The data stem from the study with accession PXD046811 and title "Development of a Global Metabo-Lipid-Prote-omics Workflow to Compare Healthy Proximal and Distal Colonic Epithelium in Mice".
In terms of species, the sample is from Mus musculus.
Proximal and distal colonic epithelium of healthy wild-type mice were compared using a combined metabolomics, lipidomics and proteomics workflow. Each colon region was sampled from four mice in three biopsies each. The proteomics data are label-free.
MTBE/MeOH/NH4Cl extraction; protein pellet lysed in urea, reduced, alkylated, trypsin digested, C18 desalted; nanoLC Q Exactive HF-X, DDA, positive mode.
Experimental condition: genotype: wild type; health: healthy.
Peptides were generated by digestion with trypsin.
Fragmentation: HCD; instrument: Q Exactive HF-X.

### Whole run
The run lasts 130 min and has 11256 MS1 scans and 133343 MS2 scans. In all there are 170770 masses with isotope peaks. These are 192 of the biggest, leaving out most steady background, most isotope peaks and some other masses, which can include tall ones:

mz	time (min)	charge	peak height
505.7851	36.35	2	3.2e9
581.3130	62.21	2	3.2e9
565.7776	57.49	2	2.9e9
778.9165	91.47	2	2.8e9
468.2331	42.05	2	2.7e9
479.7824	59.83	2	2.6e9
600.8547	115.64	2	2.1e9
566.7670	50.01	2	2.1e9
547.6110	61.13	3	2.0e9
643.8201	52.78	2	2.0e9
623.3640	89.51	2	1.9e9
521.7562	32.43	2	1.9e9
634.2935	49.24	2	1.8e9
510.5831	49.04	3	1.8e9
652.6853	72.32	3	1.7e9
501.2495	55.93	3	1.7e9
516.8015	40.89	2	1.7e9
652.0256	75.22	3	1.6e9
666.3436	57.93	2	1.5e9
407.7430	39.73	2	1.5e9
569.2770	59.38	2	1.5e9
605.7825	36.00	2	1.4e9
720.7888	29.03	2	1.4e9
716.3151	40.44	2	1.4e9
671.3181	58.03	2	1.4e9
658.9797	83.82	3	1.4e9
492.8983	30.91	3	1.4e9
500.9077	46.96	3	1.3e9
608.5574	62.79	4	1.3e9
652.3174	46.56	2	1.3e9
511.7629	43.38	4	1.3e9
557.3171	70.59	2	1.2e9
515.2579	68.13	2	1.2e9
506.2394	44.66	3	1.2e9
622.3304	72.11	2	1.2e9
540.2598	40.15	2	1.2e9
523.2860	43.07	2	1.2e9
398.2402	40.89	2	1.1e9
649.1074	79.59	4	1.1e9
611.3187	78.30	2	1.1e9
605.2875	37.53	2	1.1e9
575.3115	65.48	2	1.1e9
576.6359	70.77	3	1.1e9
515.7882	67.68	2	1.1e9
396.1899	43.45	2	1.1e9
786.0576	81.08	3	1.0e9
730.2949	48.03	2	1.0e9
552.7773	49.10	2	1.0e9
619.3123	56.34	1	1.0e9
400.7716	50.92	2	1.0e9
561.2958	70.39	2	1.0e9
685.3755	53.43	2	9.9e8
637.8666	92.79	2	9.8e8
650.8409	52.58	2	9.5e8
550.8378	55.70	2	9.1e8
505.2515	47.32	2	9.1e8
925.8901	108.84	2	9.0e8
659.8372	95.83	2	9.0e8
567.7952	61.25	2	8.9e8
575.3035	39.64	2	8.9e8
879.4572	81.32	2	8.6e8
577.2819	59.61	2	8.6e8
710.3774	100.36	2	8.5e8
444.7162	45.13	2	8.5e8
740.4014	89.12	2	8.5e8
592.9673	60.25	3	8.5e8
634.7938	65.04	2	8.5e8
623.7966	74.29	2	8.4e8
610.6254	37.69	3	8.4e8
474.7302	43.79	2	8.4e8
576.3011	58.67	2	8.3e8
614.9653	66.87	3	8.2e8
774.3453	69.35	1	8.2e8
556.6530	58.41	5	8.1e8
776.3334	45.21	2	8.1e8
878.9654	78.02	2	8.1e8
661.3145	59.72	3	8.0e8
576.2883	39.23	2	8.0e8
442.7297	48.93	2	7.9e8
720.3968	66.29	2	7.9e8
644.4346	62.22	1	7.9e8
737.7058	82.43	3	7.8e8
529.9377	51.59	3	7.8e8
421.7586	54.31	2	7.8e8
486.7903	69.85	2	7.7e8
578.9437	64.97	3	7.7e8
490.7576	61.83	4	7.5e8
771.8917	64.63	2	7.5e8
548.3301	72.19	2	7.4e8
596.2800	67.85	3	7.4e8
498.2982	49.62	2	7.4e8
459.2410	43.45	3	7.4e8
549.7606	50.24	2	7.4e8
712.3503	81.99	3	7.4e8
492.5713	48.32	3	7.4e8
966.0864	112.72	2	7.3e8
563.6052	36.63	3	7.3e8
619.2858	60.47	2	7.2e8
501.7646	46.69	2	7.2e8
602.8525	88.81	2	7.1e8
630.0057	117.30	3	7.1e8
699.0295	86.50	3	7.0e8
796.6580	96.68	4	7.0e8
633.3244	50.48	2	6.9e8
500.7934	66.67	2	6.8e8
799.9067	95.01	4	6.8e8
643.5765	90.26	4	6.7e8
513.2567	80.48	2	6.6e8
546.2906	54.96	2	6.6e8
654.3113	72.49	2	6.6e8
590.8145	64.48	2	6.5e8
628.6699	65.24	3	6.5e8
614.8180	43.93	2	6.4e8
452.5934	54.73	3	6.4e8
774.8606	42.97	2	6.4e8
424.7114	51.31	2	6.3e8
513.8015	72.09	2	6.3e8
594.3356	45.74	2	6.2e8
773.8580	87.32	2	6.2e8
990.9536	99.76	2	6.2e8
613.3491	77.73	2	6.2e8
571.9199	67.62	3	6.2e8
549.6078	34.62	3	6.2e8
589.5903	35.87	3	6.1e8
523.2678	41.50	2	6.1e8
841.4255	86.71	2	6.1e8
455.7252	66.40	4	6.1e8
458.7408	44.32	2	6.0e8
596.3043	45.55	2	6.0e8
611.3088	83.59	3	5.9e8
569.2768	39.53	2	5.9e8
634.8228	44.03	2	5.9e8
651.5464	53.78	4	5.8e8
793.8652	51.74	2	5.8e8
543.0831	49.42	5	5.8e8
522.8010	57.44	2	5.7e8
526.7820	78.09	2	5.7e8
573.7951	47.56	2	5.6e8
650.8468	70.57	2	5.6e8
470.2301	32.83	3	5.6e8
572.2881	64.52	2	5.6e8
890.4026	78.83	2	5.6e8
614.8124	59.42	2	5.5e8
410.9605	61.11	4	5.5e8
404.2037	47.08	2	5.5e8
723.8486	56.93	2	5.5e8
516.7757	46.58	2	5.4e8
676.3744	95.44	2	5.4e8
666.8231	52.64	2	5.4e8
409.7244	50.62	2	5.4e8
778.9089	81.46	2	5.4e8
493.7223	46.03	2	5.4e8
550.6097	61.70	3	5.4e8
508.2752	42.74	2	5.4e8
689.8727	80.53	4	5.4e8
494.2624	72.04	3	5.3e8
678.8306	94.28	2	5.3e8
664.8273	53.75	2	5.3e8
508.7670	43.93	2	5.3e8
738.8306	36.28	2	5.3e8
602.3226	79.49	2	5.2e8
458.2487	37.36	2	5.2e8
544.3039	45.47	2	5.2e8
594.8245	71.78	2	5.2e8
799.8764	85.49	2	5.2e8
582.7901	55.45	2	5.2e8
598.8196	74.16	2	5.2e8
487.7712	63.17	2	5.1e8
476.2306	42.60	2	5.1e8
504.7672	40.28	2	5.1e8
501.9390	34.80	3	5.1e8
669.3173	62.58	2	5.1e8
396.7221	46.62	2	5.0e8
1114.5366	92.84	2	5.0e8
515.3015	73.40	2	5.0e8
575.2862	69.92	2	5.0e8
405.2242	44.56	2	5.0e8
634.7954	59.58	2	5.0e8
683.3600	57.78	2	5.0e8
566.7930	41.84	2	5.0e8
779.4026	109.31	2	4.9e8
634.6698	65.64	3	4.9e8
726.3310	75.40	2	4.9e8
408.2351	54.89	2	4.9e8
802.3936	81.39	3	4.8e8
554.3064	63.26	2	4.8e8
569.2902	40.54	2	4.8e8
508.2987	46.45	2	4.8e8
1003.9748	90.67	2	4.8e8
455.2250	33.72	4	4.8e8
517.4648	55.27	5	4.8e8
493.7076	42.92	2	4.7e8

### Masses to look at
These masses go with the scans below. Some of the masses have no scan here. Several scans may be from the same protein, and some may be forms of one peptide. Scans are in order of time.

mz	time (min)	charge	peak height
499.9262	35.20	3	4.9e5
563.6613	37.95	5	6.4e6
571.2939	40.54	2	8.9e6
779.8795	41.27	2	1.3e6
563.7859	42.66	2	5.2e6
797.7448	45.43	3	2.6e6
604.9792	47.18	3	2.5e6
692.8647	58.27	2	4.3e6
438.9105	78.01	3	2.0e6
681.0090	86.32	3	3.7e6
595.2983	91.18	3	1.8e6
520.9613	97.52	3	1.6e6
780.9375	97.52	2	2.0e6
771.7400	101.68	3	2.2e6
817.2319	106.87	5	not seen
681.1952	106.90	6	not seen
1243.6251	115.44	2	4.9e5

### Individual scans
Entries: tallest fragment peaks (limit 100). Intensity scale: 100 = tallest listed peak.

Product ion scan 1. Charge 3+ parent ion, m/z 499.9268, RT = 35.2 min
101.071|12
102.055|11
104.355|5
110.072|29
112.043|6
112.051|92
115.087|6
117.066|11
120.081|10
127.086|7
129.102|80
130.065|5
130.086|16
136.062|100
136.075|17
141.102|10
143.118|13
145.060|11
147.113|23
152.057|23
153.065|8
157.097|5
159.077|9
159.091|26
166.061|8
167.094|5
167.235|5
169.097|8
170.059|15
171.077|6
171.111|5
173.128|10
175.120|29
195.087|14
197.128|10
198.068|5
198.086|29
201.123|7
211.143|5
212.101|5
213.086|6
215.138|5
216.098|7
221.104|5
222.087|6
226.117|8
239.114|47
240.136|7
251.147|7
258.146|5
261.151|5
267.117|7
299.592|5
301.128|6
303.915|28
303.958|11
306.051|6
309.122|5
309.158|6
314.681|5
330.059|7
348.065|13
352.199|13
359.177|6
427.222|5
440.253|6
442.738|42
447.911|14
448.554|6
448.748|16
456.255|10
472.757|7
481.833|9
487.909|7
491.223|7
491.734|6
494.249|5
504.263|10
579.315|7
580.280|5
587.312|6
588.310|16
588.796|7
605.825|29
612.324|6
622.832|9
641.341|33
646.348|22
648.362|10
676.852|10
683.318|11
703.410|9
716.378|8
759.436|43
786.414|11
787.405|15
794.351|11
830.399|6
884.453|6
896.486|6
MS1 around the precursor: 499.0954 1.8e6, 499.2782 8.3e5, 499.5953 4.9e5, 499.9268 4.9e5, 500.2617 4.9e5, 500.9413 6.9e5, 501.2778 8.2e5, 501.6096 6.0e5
Assignment: GSAAWQEHLKQNK as its M+1 isotope, 0.98
Protein: Bifunctional glutamate/proline--tRNA ligase (Eprs1, Q8CGC7)
Peak annotations:
* 101.071 = immonium Q
* 102.055 = immonium E
* 110.072 = immonium H
* 117.066 = a2
* 129.102 = y1-H2O
* 130.086 = y1-NH3
* 145.060 = b2
* 147.113 = y1
* 159.091 = immonium W
* 198.086 = b3-H2O
* 216.098 = b3
* 261.151 = y2
* 448.748 = y7++
* 504.263 = y8-NH3++
* 605.825 = y9++
* 641.341 = y10++
* 676.852 = y11++
* 896.486 = y7

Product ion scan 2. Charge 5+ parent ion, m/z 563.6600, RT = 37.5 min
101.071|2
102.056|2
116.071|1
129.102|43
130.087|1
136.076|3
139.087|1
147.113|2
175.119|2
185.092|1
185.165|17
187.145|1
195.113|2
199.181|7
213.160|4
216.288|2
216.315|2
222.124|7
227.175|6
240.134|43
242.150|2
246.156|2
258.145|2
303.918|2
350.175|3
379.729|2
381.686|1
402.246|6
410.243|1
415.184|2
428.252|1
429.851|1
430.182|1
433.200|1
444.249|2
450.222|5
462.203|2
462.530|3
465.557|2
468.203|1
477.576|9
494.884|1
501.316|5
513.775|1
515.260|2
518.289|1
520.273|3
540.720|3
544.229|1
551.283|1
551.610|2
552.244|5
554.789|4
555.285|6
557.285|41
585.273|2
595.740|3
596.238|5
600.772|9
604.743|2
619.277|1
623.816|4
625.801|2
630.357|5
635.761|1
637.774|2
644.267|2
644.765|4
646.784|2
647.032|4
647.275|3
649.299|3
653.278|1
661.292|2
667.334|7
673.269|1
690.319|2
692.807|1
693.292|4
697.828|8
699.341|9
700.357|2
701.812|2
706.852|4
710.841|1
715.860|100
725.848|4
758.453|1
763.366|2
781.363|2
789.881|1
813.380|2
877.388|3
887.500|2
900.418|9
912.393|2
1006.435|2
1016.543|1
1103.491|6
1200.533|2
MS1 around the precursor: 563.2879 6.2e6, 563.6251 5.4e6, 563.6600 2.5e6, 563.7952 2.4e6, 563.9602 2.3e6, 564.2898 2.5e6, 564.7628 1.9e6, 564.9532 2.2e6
Assignment: VIQWC[+57.0215]THHKDDPPPPEDDENKEK, 0.90
Protein: S-phase kinase-associated protein 1 (Skp1, Q9WTX5)
Peak annotations:
* 101.071 = immonium Q
* 102.056 = immonium E
* 129.102 = y1-H2O
* 130.087 = y1-NH3
* 147.113 = y1
* 185.165 = a2
* 213.160 = b2
* 258.145 = y2-H2O
* 381.686 = y6++
* 433.200 = y11+++
* 465.557 = y12+++
* 518.289 = y4
* 552.244 = y9++
* 600.772 = y10++
* 649.299 = y11++
* 697.828 = y12++
* 701.812 = b11-H2O++
* 877.388 = y7
* 1006.435 = y8
* 1103.491 = y9
* 1200.533 = y10
Looks chimeric with: EKPSTEEEKEVGGLR (3+, m/z 563.29): y1 175.119, y4 402.246, y5 501.316, y6 630.357, y7 758.453, y8 887.500, y9 1016.543

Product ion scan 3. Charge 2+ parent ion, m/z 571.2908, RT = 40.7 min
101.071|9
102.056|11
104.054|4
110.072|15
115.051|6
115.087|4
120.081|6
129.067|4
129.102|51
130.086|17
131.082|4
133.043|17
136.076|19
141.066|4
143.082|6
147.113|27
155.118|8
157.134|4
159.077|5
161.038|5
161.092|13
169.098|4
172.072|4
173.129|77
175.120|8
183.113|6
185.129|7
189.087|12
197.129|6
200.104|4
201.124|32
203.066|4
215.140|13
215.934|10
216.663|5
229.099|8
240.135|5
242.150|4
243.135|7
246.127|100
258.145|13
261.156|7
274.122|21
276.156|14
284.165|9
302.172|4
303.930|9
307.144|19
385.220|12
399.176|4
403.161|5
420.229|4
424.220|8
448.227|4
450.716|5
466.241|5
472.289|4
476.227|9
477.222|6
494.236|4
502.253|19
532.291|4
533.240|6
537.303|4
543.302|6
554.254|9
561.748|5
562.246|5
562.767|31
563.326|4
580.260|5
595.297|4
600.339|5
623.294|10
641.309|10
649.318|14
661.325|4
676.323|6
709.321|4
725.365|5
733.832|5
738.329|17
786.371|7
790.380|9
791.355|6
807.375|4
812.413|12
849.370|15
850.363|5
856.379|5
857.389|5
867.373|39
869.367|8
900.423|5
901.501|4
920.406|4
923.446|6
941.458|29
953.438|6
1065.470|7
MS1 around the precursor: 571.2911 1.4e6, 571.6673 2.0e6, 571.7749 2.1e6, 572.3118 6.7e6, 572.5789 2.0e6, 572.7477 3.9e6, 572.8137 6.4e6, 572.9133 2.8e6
Assignment: TVESTSLYNK, 0.99
Protein: Bifunctional glutamate/proline--tRNA ligase (Eprs1, Q8CGC7)
Peak annotations:
* 102.056 = immonium E
* 129.102 = y1-H2O
* 130.086 = y1-NH3
* 136.076 = immonium Y
* 147.113 = y1
* 173.129 = a2
* 183.113 = b2-H2O
* 201.124 = b2
* 261.156 = y2
* 302.172 = a3
* 424.220 = y3
* 537.303 = y4
* 812.413 = y7
* 923.446 = y8-H2O
* 941.458 = y8

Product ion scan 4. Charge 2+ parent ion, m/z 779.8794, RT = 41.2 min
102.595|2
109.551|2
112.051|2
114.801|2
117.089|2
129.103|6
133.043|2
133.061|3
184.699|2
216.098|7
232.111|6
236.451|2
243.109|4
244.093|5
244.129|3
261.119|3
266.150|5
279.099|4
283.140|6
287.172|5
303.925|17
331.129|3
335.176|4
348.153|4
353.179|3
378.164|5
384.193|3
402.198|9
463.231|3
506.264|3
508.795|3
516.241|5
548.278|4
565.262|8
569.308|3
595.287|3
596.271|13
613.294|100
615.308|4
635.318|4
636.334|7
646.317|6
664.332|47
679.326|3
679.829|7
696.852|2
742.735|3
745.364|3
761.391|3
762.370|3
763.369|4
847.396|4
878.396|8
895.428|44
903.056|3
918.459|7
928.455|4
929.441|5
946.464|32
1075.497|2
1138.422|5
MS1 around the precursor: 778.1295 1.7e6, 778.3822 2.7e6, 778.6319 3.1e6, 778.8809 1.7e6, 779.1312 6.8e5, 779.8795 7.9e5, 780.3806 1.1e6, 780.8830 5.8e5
Assignment: TGKDYVPGQPPASQN, 0.99
Protein: Bifunctional glutamate/proline--tRNA ligase (Eprs1, Q8CGC7)
Peak annotations:
* 133.061 = y1
* 216.098 = internal-SQ
* 243.109 = y2-H2O
* 244.093 = y2-NH3
* 244.129 = internal-KD
* 261.119 = y2
* 266.150 = internal-PPA
* 279.099 = internal-DY
* 283.140 = internal-PGQ
* 287.172 = b3
* 331.129 = y3-NH3
* 348.153 = y3
* 378.164 = internal-DYV
* 402.198 = b4
* 506.264 = internal-KDYV
* 516.241 = y5
* 565.262 = b5
* 595.287 = y6-H2O
* 596.271 = y6-NH3
* 613.294 = y6
* 636.334 = a6
* 646.317 = b6-H2O
* 664.332 = b6
* 761.391 = b7
* 878.396 = y9-NH3
* 895.428 = y9
* 928.455 = b9-H2O
* 929.441 = b9-NH3
* 946.464 = b9

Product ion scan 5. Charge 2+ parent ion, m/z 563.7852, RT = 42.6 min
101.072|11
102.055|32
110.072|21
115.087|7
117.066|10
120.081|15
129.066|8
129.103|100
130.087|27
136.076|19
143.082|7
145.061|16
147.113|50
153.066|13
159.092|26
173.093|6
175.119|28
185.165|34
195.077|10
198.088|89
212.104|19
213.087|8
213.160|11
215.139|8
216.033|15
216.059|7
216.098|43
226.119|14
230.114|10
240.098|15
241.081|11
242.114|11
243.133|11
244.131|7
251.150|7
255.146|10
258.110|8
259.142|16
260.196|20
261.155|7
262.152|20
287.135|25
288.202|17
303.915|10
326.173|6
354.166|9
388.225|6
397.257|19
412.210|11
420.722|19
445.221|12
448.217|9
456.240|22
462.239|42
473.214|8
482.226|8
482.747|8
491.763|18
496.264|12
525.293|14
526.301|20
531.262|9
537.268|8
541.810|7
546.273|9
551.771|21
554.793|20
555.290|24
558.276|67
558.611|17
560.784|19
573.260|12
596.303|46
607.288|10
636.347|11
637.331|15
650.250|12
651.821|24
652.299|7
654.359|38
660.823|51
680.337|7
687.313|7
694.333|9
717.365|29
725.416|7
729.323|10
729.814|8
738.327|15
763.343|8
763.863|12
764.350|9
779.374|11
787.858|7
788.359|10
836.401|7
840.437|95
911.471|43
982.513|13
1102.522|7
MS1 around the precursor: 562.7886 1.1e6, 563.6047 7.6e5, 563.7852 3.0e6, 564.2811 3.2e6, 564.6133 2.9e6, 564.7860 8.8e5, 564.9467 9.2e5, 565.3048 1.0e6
Assignment: GSAAWQEHLK, 0.99
Protein: Bifunctional glutamate/proline--tRNA ligase (Eprs1, Q8CGC7)
Peak annotations:
* 101.072 = immonium Q
* 102.055 = immonium E
* 110.072 = immonium H
* 117.066 = a2
* 129.103 = y1-H2O
* 130.087 = y1-NH3
* 145.061 = b2
* 147.113 = y1
* 159.092 = immonium W
* 198.088 = b3-H2O
* 212.104 = internal-SAA-H2O
* 216.098 = b3
* 230.114 = internal-SAA
* 259.142 = a4
* 260.196 = y2
* 287.135 = b4
* 397.257 = y3
* 412.210 = y6-NH3++
* 420.722 = y6++
* 445.221 = a5
* 456.240 = y7++
* 473.214 = b5
* 491.763 = y8++
* 526.301 = y4
* 636.347 = y5-H2O
* 637.331 = y5-NH3
* 654.359 = y5
* 840.437 = y6
* 911.471 = y7
* 982.513 = y8

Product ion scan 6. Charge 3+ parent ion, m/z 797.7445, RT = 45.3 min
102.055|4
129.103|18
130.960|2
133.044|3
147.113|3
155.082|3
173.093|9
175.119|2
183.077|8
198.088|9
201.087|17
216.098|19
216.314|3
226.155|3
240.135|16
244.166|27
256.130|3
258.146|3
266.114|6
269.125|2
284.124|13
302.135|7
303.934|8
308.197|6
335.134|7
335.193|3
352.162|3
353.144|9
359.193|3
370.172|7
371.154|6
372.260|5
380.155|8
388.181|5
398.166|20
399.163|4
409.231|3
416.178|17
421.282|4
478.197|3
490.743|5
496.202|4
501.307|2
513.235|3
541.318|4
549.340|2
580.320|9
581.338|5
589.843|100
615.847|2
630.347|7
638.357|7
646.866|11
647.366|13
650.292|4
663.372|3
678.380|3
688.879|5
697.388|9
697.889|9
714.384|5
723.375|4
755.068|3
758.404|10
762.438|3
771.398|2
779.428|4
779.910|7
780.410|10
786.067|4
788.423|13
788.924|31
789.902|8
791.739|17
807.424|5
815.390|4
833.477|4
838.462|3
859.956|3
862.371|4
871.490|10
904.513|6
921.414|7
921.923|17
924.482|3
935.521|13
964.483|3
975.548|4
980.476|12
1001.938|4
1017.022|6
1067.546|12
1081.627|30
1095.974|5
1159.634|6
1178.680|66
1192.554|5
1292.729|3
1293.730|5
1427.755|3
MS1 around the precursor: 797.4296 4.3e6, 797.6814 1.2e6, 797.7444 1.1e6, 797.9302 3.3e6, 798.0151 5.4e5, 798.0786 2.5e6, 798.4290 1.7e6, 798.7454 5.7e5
Assignment: EKTGQEYKPGNPSAAAVQTVSTK, 0.90
Protein: Bifunctional glutamate/proline--tRNA ligase (Eprs1, Q8CGC7)
Peak annotations:
* 102.055 = a1
* 129.103 = y1-H2O
* 147.113 = y1
* 240.135 = b2-H2O
* 258.146 = b2
* 335.193 = y3
* 359.193 = b3
* 580.320 = y12++
* 663.372 = y6
* 714.384 = y15++
* 762.438 = y7
* 791.739 = p-H2O+++
* 815.390 = b16++
* 833.477 = y8
* 859.956 = y17++
* 904.513 = y9
* 924.482 = y18++
* 964.483 = b8
* 975.548 = y10
* 1017.022 = y20++
* 1067.546 = y21++
* 1159.634 = y12
* 1427.755 = y15
Looks chimeric with: EATNPPIIQEEKPK (2+, m/z 797.43): b2 201.087, y2 244.166, b3 302.135, y3 372.260, b4 416.178, y4 501.307, b5 513.235, y5 630.347, y6 758.404, y7 871.490, y9 1081.627, y10 1178.680, y11 1292.729

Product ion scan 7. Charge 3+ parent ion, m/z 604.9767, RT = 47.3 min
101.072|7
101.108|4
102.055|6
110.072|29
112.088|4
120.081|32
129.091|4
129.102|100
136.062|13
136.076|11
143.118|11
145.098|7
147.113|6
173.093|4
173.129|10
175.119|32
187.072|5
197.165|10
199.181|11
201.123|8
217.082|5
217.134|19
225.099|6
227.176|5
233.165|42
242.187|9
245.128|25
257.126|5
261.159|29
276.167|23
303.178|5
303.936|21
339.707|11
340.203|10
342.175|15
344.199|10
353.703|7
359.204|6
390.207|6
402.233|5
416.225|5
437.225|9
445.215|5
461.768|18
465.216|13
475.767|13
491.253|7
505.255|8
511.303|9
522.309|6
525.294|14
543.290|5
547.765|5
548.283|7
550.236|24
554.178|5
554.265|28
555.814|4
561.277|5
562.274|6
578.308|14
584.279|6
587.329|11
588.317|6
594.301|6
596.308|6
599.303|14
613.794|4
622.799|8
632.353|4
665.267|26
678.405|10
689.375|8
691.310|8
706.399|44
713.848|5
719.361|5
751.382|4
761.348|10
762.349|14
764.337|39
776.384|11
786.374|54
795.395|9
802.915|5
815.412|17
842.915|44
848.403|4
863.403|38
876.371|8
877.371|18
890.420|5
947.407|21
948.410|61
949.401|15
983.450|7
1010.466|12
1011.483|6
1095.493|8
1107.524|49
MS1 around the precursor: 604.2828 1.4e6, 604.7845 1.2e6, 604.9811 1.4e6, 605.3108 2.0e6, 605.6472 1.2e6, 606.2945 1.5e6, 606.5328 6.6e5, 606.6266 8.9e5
Assignment: KLGAQAHPFVVDC[+57.0215]SQR, 0.99
Protein: Estradiol 17-beta-dehydrogenase 11 (Hsd17b11, Q9EQ06)
Peak annotations:
* 101.072 = immonium Q
* 101.108 = a1
* 110.072 = immonium H
* 112.088 = immonium R-NH3
* 120.081 = immonium F
* 175.119 = y1
* 217.134 = internal-PF-CO
* 242.187 = b2
* 245.128 = internal-PF
* 257.126 = internal-GAQ
* 276.167 = b6-H2O++
* 303.178 = y2
* 344.199 = internal-PFV
* 353.703 = b7++
* 390.207 = y3
* 402.233 = b8++
* 475.767 = b9++
* 525.294 = b10++
* 550.236 = y4
* 554.265 = y9++
* 599.303 = p-NH3+++
* 613.794 = y10-H2O++
* 622.799 = y10++
* 632.353 = b12++
* 665.267 = y5
* 678.405 = a7
* 689.375 = b7-NH3
* 706.399 = b7
* 764.337 = y6
* 786.374 = y14++
* 842.915 = y15++
* 863.403 = y7
* 1010.466 = y8
* 1107.524 = y9

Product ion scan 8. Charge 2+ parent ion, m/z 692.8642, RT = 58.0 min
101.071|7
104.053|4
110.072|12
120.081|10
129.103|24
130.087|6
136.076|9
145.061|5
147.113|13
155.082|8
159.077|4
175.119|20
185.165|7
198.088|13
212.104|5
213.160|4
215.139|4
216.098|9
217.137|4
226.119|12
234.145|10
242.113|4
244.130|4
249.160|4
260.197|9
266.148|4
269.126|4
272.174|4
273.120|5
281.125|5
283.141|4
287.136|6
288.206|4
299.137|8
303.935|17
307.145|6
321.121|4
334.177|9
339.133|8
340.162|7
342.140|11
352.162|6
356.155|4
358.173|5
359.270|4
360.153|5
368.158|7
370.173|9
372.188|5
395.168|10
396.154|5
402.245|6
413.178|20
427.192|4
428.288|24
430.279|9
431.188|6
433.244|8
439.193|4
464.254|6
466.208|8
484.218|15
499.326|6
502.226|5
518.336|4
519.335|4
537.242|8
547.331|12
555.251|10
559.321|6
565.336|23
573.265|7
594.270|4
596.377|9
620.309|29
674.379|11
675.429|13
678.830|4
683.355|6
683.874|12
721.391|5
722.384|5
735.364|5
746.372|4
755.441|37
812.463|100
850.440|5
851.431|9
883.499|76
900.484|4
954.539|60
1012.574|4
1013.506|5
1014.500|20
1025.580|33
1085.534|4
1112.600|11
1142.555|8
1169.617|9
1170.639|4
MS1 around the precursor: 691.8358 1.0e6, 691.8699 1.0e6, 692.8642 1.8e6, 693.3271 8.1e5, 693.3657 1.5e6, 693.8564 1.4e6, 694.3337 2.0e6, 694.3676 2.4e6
Assignment: GSAGSAAAGPVEAAIR, 0.99
Protein: BolA-like protein 1 (Bola1, Q9D8S9)
Peak annotations:
* 145.061 = b2
* 155.082 = internal-GP
* 159.077 = internal-SA
* 175.119 = y1
* 198.088 = b3-H2O
* 216.098 = b3
* 226.119 = internal-AGP
* 273.120 = b4
* 287.136 = internal-AGSA
* 288.206 = y2
* 342.140 = b5-H2O
* 360.153 = b5
* 413.178 = b6-H2O
* 430.279 = y4
* 431.188 = b6
* 433.244 = y9-H2O++
* 484.218 = b7-H2O
* 502.226 = b7
* 555.251 = b8-H2O
* 559.321 = y5
* 573.265 = b8
* 755.441 = y7
* 812.463 = y8
* 883.499 = y9
* 954.539 = y10
* 1025.580 = y11
* 1112.600 = y12
* 1169.617 = y13
Looks chimeric with: SGPGAYESGIMVSK (2+, m/z 691.84): y1 147.113, y2 234.145, b3 242.113, b4 299.137, b5 370.173, y4 464.254, y7 721.391, y8 850.440, y9 1013.506

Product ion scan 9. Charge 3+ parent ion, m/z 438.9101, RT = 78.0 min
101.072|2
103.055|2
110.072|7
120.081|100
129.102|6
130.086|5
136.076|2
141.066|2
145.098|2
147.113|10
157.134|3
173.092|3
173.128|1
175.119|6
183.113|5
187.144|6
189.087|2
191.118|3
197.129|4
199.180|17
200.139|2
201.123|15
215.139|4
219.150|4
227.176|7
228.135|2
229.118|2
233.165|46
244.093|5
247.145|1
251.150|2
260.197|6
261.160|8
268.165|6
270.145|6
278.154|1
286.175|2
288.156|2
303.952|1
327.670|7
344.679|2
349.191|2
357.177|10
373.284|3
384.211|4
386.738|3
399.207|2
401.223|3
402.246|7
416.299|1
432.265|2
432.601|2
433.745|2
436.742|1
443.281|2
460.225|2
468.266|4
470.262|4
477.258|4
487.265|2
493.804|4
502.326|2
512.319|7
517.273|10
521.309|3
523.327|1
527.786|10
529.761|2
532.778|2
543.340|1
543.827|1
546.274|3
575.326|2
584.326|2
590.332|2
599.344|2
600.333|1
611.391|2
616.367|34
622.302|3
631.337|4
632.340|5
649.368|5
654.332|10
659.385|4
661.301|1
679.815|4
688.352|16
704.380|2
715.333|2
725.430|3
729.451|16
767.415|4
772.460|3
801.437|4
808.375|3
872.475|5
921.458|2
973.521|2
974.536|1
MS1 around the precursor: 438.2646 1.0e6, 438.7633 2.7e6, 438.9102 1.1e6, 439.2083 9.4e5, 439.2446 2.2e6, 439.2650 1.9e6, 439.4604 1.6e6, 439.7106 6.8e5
Assignment: FLTSVLHN[+0.9840]GLGR, 0.99
Protein: Large ribosomal subunit protein mL43 (Mrpl43, Q99N89)
Peak annotations:
* 110.072 = immonium H
* 120.081 = immonium F
* 175.119 = y1
* 187.144 = internal-LT-CO
* 189.087 = internal-TS
* 197.129 = internal-LT-H2O
* 215.139 = internal-LT
* 228.135 = internal-GLG
* 233.165 = a2
* 251.150 = internal-LH
* 261.160 = b2
* 270.145 = internal-TSV-H2O
* 288.156 = internal-TSV
* 327.670 = y6++
* 384.211 = y7++
* 402.246 = y4
* 433.745 = y8++
* 477.258 = y9++
* 517.273 = y5
* 527.786 = y10++
* 575.326 = y11-H2O++
* 584.326 = y11++
* 654.332 = y6
* 767.415 = y7

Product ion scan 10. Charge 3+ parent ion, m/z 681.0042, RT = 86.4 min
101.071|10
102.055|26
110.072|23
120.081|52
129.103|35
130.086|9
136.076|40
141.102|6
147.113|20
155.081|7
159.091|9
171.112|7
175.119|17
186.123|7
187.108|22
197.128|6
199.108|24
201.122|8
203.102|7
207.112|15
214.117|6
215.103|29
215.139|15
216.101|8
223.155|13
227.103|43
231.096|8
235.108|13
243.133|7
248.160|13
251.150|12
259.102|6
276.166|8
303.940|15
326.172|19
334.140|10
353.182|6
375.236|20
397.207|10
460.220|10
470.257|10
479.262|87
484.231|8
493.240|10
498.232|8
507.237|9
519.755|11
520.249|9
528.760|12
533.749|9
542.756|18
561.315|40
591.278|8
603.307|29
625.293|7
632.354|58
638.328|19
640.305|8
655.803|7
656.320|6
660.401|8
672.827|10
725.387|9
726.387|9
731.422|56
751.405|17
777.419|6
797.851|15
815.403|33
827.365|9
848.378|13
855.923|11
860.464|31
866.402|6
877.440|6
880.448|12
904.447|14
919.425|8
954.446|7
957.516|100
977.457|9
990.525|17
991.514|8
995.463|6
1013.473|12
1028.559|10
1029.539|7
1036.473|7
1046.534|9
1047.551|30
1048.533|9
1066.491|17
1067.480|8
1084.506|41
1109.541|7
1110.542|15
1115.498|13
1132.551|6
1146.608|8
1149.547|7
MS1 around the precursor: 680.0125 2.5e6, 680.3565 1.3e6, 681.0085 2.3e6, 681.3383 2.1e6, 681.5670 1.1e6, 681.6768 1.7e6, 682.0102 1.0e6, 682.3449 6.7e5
Assignment: EKNHIEDFAPEVAWVTR, 0.90
Protein: Bifunctional glutamate/proline--tRNA ligase (Eprs1, Q8CGC7)
Peak annotations:
* 102.055 = a1
* 110.072 = immonium H
* 120.081 = immonium F
* 159.091 = immonium W
* 171.112 = internal-VA
* 175.119 = y1
* 199.108 = internal-PE-CO
* 201.122 = internal-VT
* 215.139 = internal-IE-CO
* 223.155 = internal-HI-CO
* 227.103 = internal-PE
* 243.133 = internal-IE
* 251.150 = internal-HI
* 276.166 = y2
* 326.172 = internal-PEV
* 334.140 = internal-DFA
* 375.236 = y3
* 397.207 = internal-APEV
* 470.257 = y8-H2O++
* 479.262 = y8++
* 498.232 = b8-H2O++
* 507.237 = b8++
* 533.749 = b9-H2O++
* 542.756 = b9++
* 561.315 = y4
* 591.278 = b10++
* 632.354 = y5
* 655.803 = b11++
* 731.422 = y6
* 860.464 = y7
* 866.402 = b7
* 957.516 = y8
* 995.463 = b8-H2O
* 1013.473 = b8
* 1028.559 = y9
* 1066.491 = b9-H2O
* 1067.480 = b9-NH3
* 1084.506 = b9

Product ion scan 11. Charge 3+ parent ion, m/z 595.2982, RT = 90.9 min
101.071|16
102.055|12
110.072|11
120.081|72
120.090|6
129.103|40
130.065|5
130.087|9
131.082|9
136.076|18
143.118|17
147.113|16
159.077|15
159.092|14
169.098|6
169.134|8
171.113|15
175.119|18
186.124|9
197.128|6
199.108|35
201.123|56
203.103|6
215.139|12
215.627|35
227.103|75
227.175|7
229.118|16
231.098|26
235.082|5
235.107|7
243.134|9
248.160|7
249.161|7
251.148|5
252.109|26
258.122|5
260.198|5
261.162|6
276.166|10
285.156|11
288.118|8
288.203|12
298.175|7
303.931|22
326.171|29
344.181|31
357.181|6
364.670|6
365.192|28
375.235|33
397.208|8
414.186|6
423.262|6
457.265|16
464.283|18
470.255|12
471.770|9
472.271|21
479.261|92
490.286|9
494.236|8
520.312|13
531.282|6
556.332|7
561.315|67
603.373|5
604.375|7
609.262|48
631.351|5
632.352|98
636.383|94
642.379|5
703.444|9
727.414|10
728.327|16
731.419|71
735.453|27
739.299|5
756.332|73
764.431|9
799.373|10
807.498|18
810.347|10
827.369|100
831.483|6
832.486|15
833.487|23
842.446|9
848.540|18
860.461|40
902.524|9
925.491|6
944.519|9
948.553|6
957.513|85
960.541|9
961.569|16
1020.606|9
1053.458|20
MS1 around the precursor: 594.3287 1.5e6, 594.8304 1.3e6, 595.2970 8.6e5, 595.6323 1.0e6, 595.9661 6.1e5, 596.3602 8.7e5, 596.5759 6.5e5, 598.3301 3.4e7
Relative to scan 10, this peptide measures about 257.12 Da lighter. Recurring here: scan 10's y2, y3, y4, y5, y6, y7, y8 and y8++. Shifted by that mass, divided by the ion's charge: that scan's b9 to 827.369 (b7 here), b9++ to 414.186 (b7++ here).
Assignment: NHIEDFAPEVAWVTR, 0.99
Protein: Bifunctional glutamate/proline--tRNA ligase (Eprs1, Q8CGC7)
Peak annotations:
* 102.055 = immonium E
* 110.072 = immonium H
* 120.081 = immonium F
* 159.092 = immonium W
* 169.098 = internal-AP
* 175.119 = y1
* 199.108 = internal-PE-CO
* 201.123 = internal-VT
* 215.139 = internal-IE-CO
* 227.103 = internal-PE
* 229.118 = internal-EV
* 235.082 = b2-NH3
* 243.134 = internal-IE
* 251.148 = internal-HI
* 252.109 = b2
* 258.122 = internal-AW
* 276.166 = y2
* 326.171 = internal-PEV
* 365.192 = b3
* 375.235 = y3
* 397.208 = internal-APEV
* 414.186 = b7++
* 470.255 = y8-H2O++
* 479.261 = y8++
* 494.236 = b4
* 561.315 = y4
* 609.262 = b5
* 632.352 = y5
* 731.419 = y6
* 739.299 = b6-NH3
* 756.332 = b6
* 799.373 = a7
* 810.347 = b7-NH3
* 827.369 = b7
* 842.446 = y7-H2O
* 860.461 = y7
* 957.513 = y8
* 1053.458 = b9
Looks chimeric with: VANVSLLALYK (2+, m/z 595.86): y1 147.113, b2 171.113, b3 285.156, y3 423.262, y7 807.498, y9 1020.606

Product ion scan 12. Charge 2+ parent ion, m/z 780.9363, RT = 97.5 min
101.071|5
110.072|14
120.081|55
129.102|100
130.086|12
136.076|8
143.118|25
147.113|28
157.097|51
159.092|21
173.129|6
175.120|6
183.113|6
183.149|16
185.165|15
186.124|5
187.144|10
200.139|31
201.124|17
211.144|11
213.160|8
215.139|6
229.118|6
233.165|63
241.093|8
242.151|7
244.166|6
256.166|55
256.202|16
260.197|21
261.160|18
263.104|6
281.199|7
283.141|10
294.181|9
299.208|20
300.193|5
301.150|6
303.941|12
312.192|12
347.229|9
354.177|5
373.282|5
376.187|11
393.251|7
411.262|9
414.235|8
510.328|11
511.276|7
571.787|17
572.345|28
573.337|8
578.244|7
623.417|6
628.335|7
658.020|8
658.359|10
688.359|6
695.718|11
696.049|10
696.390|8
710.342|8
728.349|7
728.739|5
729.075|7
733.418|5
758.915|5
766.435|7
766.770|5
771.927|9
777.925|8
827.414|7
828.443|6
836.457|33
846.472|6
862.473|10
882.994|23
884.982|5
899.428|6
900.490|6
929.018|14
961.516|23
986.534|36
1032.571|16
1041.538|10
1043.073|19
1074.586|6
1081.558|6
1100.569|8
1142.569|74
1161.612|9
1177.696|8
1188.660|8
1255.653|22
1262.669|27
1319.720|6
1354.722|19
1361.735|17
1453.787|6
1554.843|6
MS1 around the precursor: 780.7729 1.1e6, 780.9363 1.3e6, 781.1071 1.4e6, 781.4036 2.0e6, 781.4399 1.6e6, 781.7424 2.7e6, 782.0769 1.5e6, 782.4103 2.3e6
Assignment: AKVTEAVEC[+57.0215]LLSLK, 0.99
Protein: Bifunctional glutamate/proline--tRNA ligase (Eprs1, Q8CGC7)
Peak annotations:
* 129.102 = y1-H2O
* 130.086 = y1-NH3
* 147.113 = y1
* 183.113 = b2-NH3
* 200.139 = b2
* 260.197 = y2
* 281.199 = b3-H2O
* 299.208 = b3
* 347.229 = y3
* 771.927 = p-H2O++
* 828.443 = b8
* 862.473 = y7
* 1032.571 = y9
* 1161.612 = y10
* 1262.669 = y11
* 1361.735 = y12

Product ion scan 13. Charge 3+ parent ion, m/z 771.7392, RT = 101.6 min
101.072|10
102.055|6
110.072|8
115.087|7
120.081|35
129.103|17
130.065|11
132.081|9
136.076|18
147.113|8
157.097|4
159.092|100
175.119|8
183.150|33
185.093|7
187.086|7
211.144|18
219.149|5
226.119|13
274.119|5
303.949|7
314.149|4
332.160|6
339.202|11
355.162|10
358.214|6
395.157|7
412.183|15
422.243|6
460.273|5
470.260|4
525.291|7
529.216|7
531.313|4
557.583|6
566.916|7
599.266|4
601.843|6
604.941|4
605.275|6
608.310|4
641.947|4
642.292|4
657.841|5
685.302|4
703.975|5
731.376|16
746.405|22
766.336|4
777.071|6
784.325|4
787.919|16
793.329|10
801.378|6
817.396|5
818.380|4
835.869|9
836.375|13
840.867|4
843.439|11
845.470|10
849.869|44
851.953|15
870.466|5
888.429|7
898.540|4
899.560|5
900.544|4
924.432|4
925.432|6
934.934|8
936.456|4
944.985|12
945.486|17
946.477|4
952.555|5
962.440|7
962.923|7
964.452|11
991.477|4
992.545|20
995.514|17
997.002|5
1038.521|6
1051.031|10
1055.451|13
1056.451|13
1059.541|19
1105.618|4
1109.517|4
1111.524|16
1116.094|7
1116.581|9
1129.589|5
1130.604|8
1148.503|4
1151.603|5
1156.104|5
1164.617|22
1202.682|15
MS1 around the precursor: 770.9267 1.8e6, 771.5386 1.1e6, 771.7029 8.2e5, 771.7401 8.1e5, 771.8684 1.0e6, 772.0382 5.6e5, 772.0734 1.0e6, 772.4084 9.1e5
Assignment: KLGVENC[+57.0215]YFPIFVSQAALEK, 0.99
Protein: Bifunctional glutamate/proline--tRNA ligase (Eprs1, Q8CGC7)
Peak annotations:
* 101.072 = immonium Q
* 102.055 = immonium E
* 120.081 = immonium F
* 129.103 = y1-H2O
* 136.076 = immonium Y
* 147.113 = y1
* 460.273 = y4
* 531.313 = y5
* 601.843 = y11++
* 746.405 = y7
* 801.378 = b7
* 845.470 = y8
* 936.456 = a8
* 964.452 = b8
* 992.545 = y9
* 1105.618 = y10
* 1111.524 = b9
* 1202.682 = y11

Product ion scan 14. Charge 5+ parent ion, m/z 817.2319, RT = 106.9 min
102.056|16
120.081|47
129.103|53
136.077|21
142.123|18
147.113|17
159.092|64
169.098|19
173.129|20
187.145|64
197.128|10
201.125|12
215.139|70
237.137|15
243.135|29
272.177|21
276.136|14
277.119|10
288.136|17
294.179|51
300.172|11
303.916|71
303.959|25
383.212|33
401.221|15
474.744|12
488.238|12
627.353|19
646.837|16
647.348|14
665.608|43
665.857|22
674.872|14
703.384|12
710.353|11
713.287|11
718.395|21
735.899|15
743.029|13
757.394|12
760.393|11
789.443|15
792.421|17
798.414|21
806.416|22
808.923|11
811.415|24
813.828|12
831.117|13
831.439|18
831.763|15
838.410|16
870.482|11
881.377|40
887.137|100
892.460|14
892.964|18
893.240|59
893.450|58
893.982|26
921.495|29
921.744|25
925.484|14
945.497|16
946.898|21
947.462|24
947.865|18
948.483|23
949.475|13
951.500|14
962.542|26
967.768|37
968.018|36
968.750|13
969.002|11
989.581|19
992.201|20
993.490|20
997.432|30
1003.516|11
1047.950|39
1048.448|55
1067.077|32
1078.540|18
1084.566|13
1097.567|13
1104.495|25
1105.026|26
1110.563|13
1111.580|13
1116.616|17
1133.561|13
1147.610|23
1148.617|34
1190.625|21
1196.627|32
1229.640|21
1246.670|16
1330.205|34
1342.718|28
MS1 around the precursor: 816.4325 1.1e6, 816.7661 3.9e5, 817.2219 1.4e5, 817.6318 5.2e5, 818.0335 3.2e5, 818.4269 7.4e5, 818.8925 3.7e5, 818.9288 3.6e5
Assignment: ITWLAESTHALSIPAVC[+57.0215]VTYEHLITKPVLGKDEDFK, 0.90
Protein: Bifunctional glutamate/proline--tRNA ligase (Eprs1, Q8CGC7)
Peak annotations:
* 102.056 = immonium E
* 120.081 = immonium F
* 129.103 = y1-H2O
* 136.077 = immonium Y
* 147.113 = y1
* 159.092 = immonium W
* 187.145 = a2
* 197.128 = b2-H2O
* 215.139 = b2
* 294.179 = y2
* 383.212 = y10+++
* 401.221 = b3
* 646.837 = b12-H2O++
* 703.384 = b13-H2O++
* 813.828 = p-NH3^5
* 831.117 = y21+++
* 838.410 = y7
* 870.482 = y15++
* 887.137 = y23+++
* 951.500 = y8
* 1067.077 = y18++
* 1110.563 = b10
* 1116.616 = y19++
* 1147.610 = y10
* 1196.627 = y20++
* 1330.205 = y23++

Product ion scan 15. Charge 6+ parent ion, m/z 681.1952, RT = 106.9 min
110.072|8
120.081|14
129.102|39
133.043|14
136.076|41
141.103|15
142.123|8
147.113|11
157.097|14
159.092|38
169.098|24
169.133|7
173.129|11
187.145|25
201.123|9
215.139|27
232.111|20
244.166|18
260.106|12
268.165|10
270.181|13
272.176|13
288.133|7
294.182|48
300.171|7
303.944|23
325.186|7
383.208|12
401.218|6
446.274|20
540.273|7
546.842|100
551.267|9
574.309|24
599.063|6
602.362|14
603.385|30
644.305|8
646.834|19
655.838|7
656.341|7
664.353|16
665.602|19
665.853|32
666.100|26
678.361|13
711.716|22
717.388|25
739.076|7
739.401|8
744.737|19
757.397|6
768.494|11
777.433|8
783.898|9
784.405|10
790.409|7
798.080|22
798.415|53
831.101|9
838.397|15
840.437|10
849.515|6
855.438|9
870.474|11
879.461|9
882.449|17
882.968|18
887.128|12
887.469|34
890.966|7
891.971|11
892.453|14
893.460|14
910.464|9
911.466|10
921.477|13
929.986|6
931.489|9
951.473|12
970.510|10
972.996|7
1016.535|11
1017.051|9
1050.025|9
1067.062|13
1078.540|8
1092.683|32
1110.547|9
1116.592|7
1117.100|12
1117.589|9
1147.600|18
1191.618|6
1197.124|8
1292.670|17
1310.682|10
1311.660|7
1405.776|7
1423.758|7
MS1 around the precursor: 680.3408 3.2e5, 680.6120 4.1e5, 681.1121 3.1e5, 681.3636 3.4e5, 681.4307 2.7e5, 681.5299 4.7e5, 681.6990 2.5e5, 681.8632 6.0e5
Same neutral mass as scan 14, in a different charge state and at about the same time. Recurring here: that scan's y7, y10, y10+++, y15++, y18++, y19++, y21+++ and y23+++.
Assignment: ITWLAESTHALSIPAVC[+57.0215]VTYEHLITKPVLGKDEDFK, 0.90
Protein: Bifunctional glutamate/proline--tRNA ligase (Eprs1, Q8CGC7)
Peak annotations:
* 110.072 = immonium H
* 120.081 = immonium F
* 129.102 = y1-H2O
* 133.043 = immonium C(cam)
* 136.076 = immonium Y
* 147.113 = y1
* 159.092 = immonium W
* 187.145 = a2
* 215.139 = b2
* 268.165 = internal-PAV
* 270.181 = internal-VLG
* 294.182 = y2
* 383.208 = y10+++
* 401.218 = b3
* 574.309 = y10++
* 646.834 = b12-H2O++
* 655.838 = b12++
* 656.341 = b12++ M+1
* 678.361 = p-NH3^6
* 711.716 = y18+++
* 744.737 = y19+++
* 798.080 = y20+++
* 798.415 = y20+++ M+1
* 831.101 = y21+++
* 838.397 = y7
* 870.474 = y15++
* 887.128 = y23+++
* 887.469 = y23+++ M+1
* 951.473 = y8
* 1016.535 = y17++
* 1067.062 = y18++
* 1110.547 = b10
* 1116.592 = y19++
* 1117.100 = y19++ M+1
* 1147.600 = y10
* 1292.670 = b12-H2O
* 1310.682 = b12
* 1423.758 = b13

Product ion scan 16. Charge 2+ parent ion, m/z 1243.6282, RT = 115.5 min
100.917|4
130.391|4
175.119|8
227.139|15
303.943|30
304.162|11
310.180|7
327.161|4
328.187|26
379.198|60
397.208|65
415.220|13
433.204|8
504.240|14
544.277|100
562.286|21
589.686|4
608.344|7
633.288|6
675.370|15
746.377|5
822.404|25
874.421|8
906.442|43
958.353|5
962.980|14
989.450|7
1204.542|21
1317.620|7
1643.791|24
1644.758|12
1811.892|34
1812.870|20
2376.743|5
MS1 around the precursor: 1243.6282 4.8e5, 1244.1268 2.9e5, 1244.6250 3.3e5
Assignment: [+42.0106]-ALTSFLPAPTQLSQDQLEAEER, 0.99
Protein: SNW domain-containing protein 1 (Snw1, Q9CSN1)
Peak annotations:
* 175.119 = y1
* 227.139 = b2
* 304.162 = y2
* 310.180 = b3-H2O
* 328.187 = b3
* 397.208 = b4-H2O
* 415.220 = b4
* 433.204 = y3
* 504.240 = y4
* 544.277 = b5-H2O
* 562.286 = b5
* 608.344 = internal-PAPTQL
* 633.288 = y5
* 675.370 = b6
* 746.377 = y6
* 822.404 = y14++
* 874.421 = y7
* 906.442 = y16++
* 962.980 = y17++
* 989.450 = y8
* 1204.542 = y10
* 1317.620 = y11
* 1643.791 = y14
* 1811.892 = y16

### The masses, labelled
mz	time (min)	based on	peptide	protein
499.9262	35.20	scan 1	GSAAWQEHLKQNK as its M+1 isotope	Eprs1
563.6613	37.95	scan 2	VIQWC[+57.0215]THHKDDPPPPEDDENKEK	Skp1
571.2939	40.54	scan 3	TVESTSLYNK	Eprs1
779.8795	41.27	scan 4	TGKDYVPGQPPASQN	Eprs1
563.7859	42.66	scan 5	GSAAWQEHLK	Eprs1
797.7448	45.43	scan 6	EKTGQEYKPGNPSAAAVQTVSTK	Eprs1
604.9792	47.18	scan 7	KLGAQAHPFVVDC[+57.0215]SQR	Hsd17b11
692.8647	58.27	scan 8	GSAGSAAAGPVEAAIR	Bola1
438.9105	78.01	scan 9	FLTSVLHN[+0.9840]GLGR	Mrpl43
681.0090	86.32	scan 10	EKNHIEDFAPEVAWVTR	Eprs1
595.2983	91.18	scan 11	NHIEDFAPEVAWVTR	Eprs1
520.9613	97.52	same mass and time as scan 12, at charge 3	AKVTEAVEC[+57.0215]LLSLK	Eprs1
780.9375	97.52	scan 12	AKVTEAVEC[+57.0215]LLSLK	Eprs1
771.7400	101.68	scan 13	KLGVENC[+57.0215]YFPIFVSQAALEK	Eprs1
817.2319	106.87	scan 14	ITWLAESTHALSIPAVC[+57.0215]VTYEHLITKPVLGKDEDFK	Eprs1
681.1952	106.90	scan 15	ITWLAESTHALSIPAVC[+57.0215]VTYEHLITKPVLGKDEDFK	Eprs1
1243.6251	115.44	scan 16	[+42.0106]-ALTSFLPAPTQLSQDQLEAEER	Snw1

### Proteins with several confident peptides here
- Scans 1, 3, 4, 5, 6, 10, 11, 12, 13, 14 and 15: 10 peptides of Bifunctional glutamate/proline--tRNA ligase (Eprs1, Q8CGC7). These scans cover residues 130-142, 607-642, 793-815, 820-829, 848-861, 868-882 and 1070-1106 of its 1512 residues.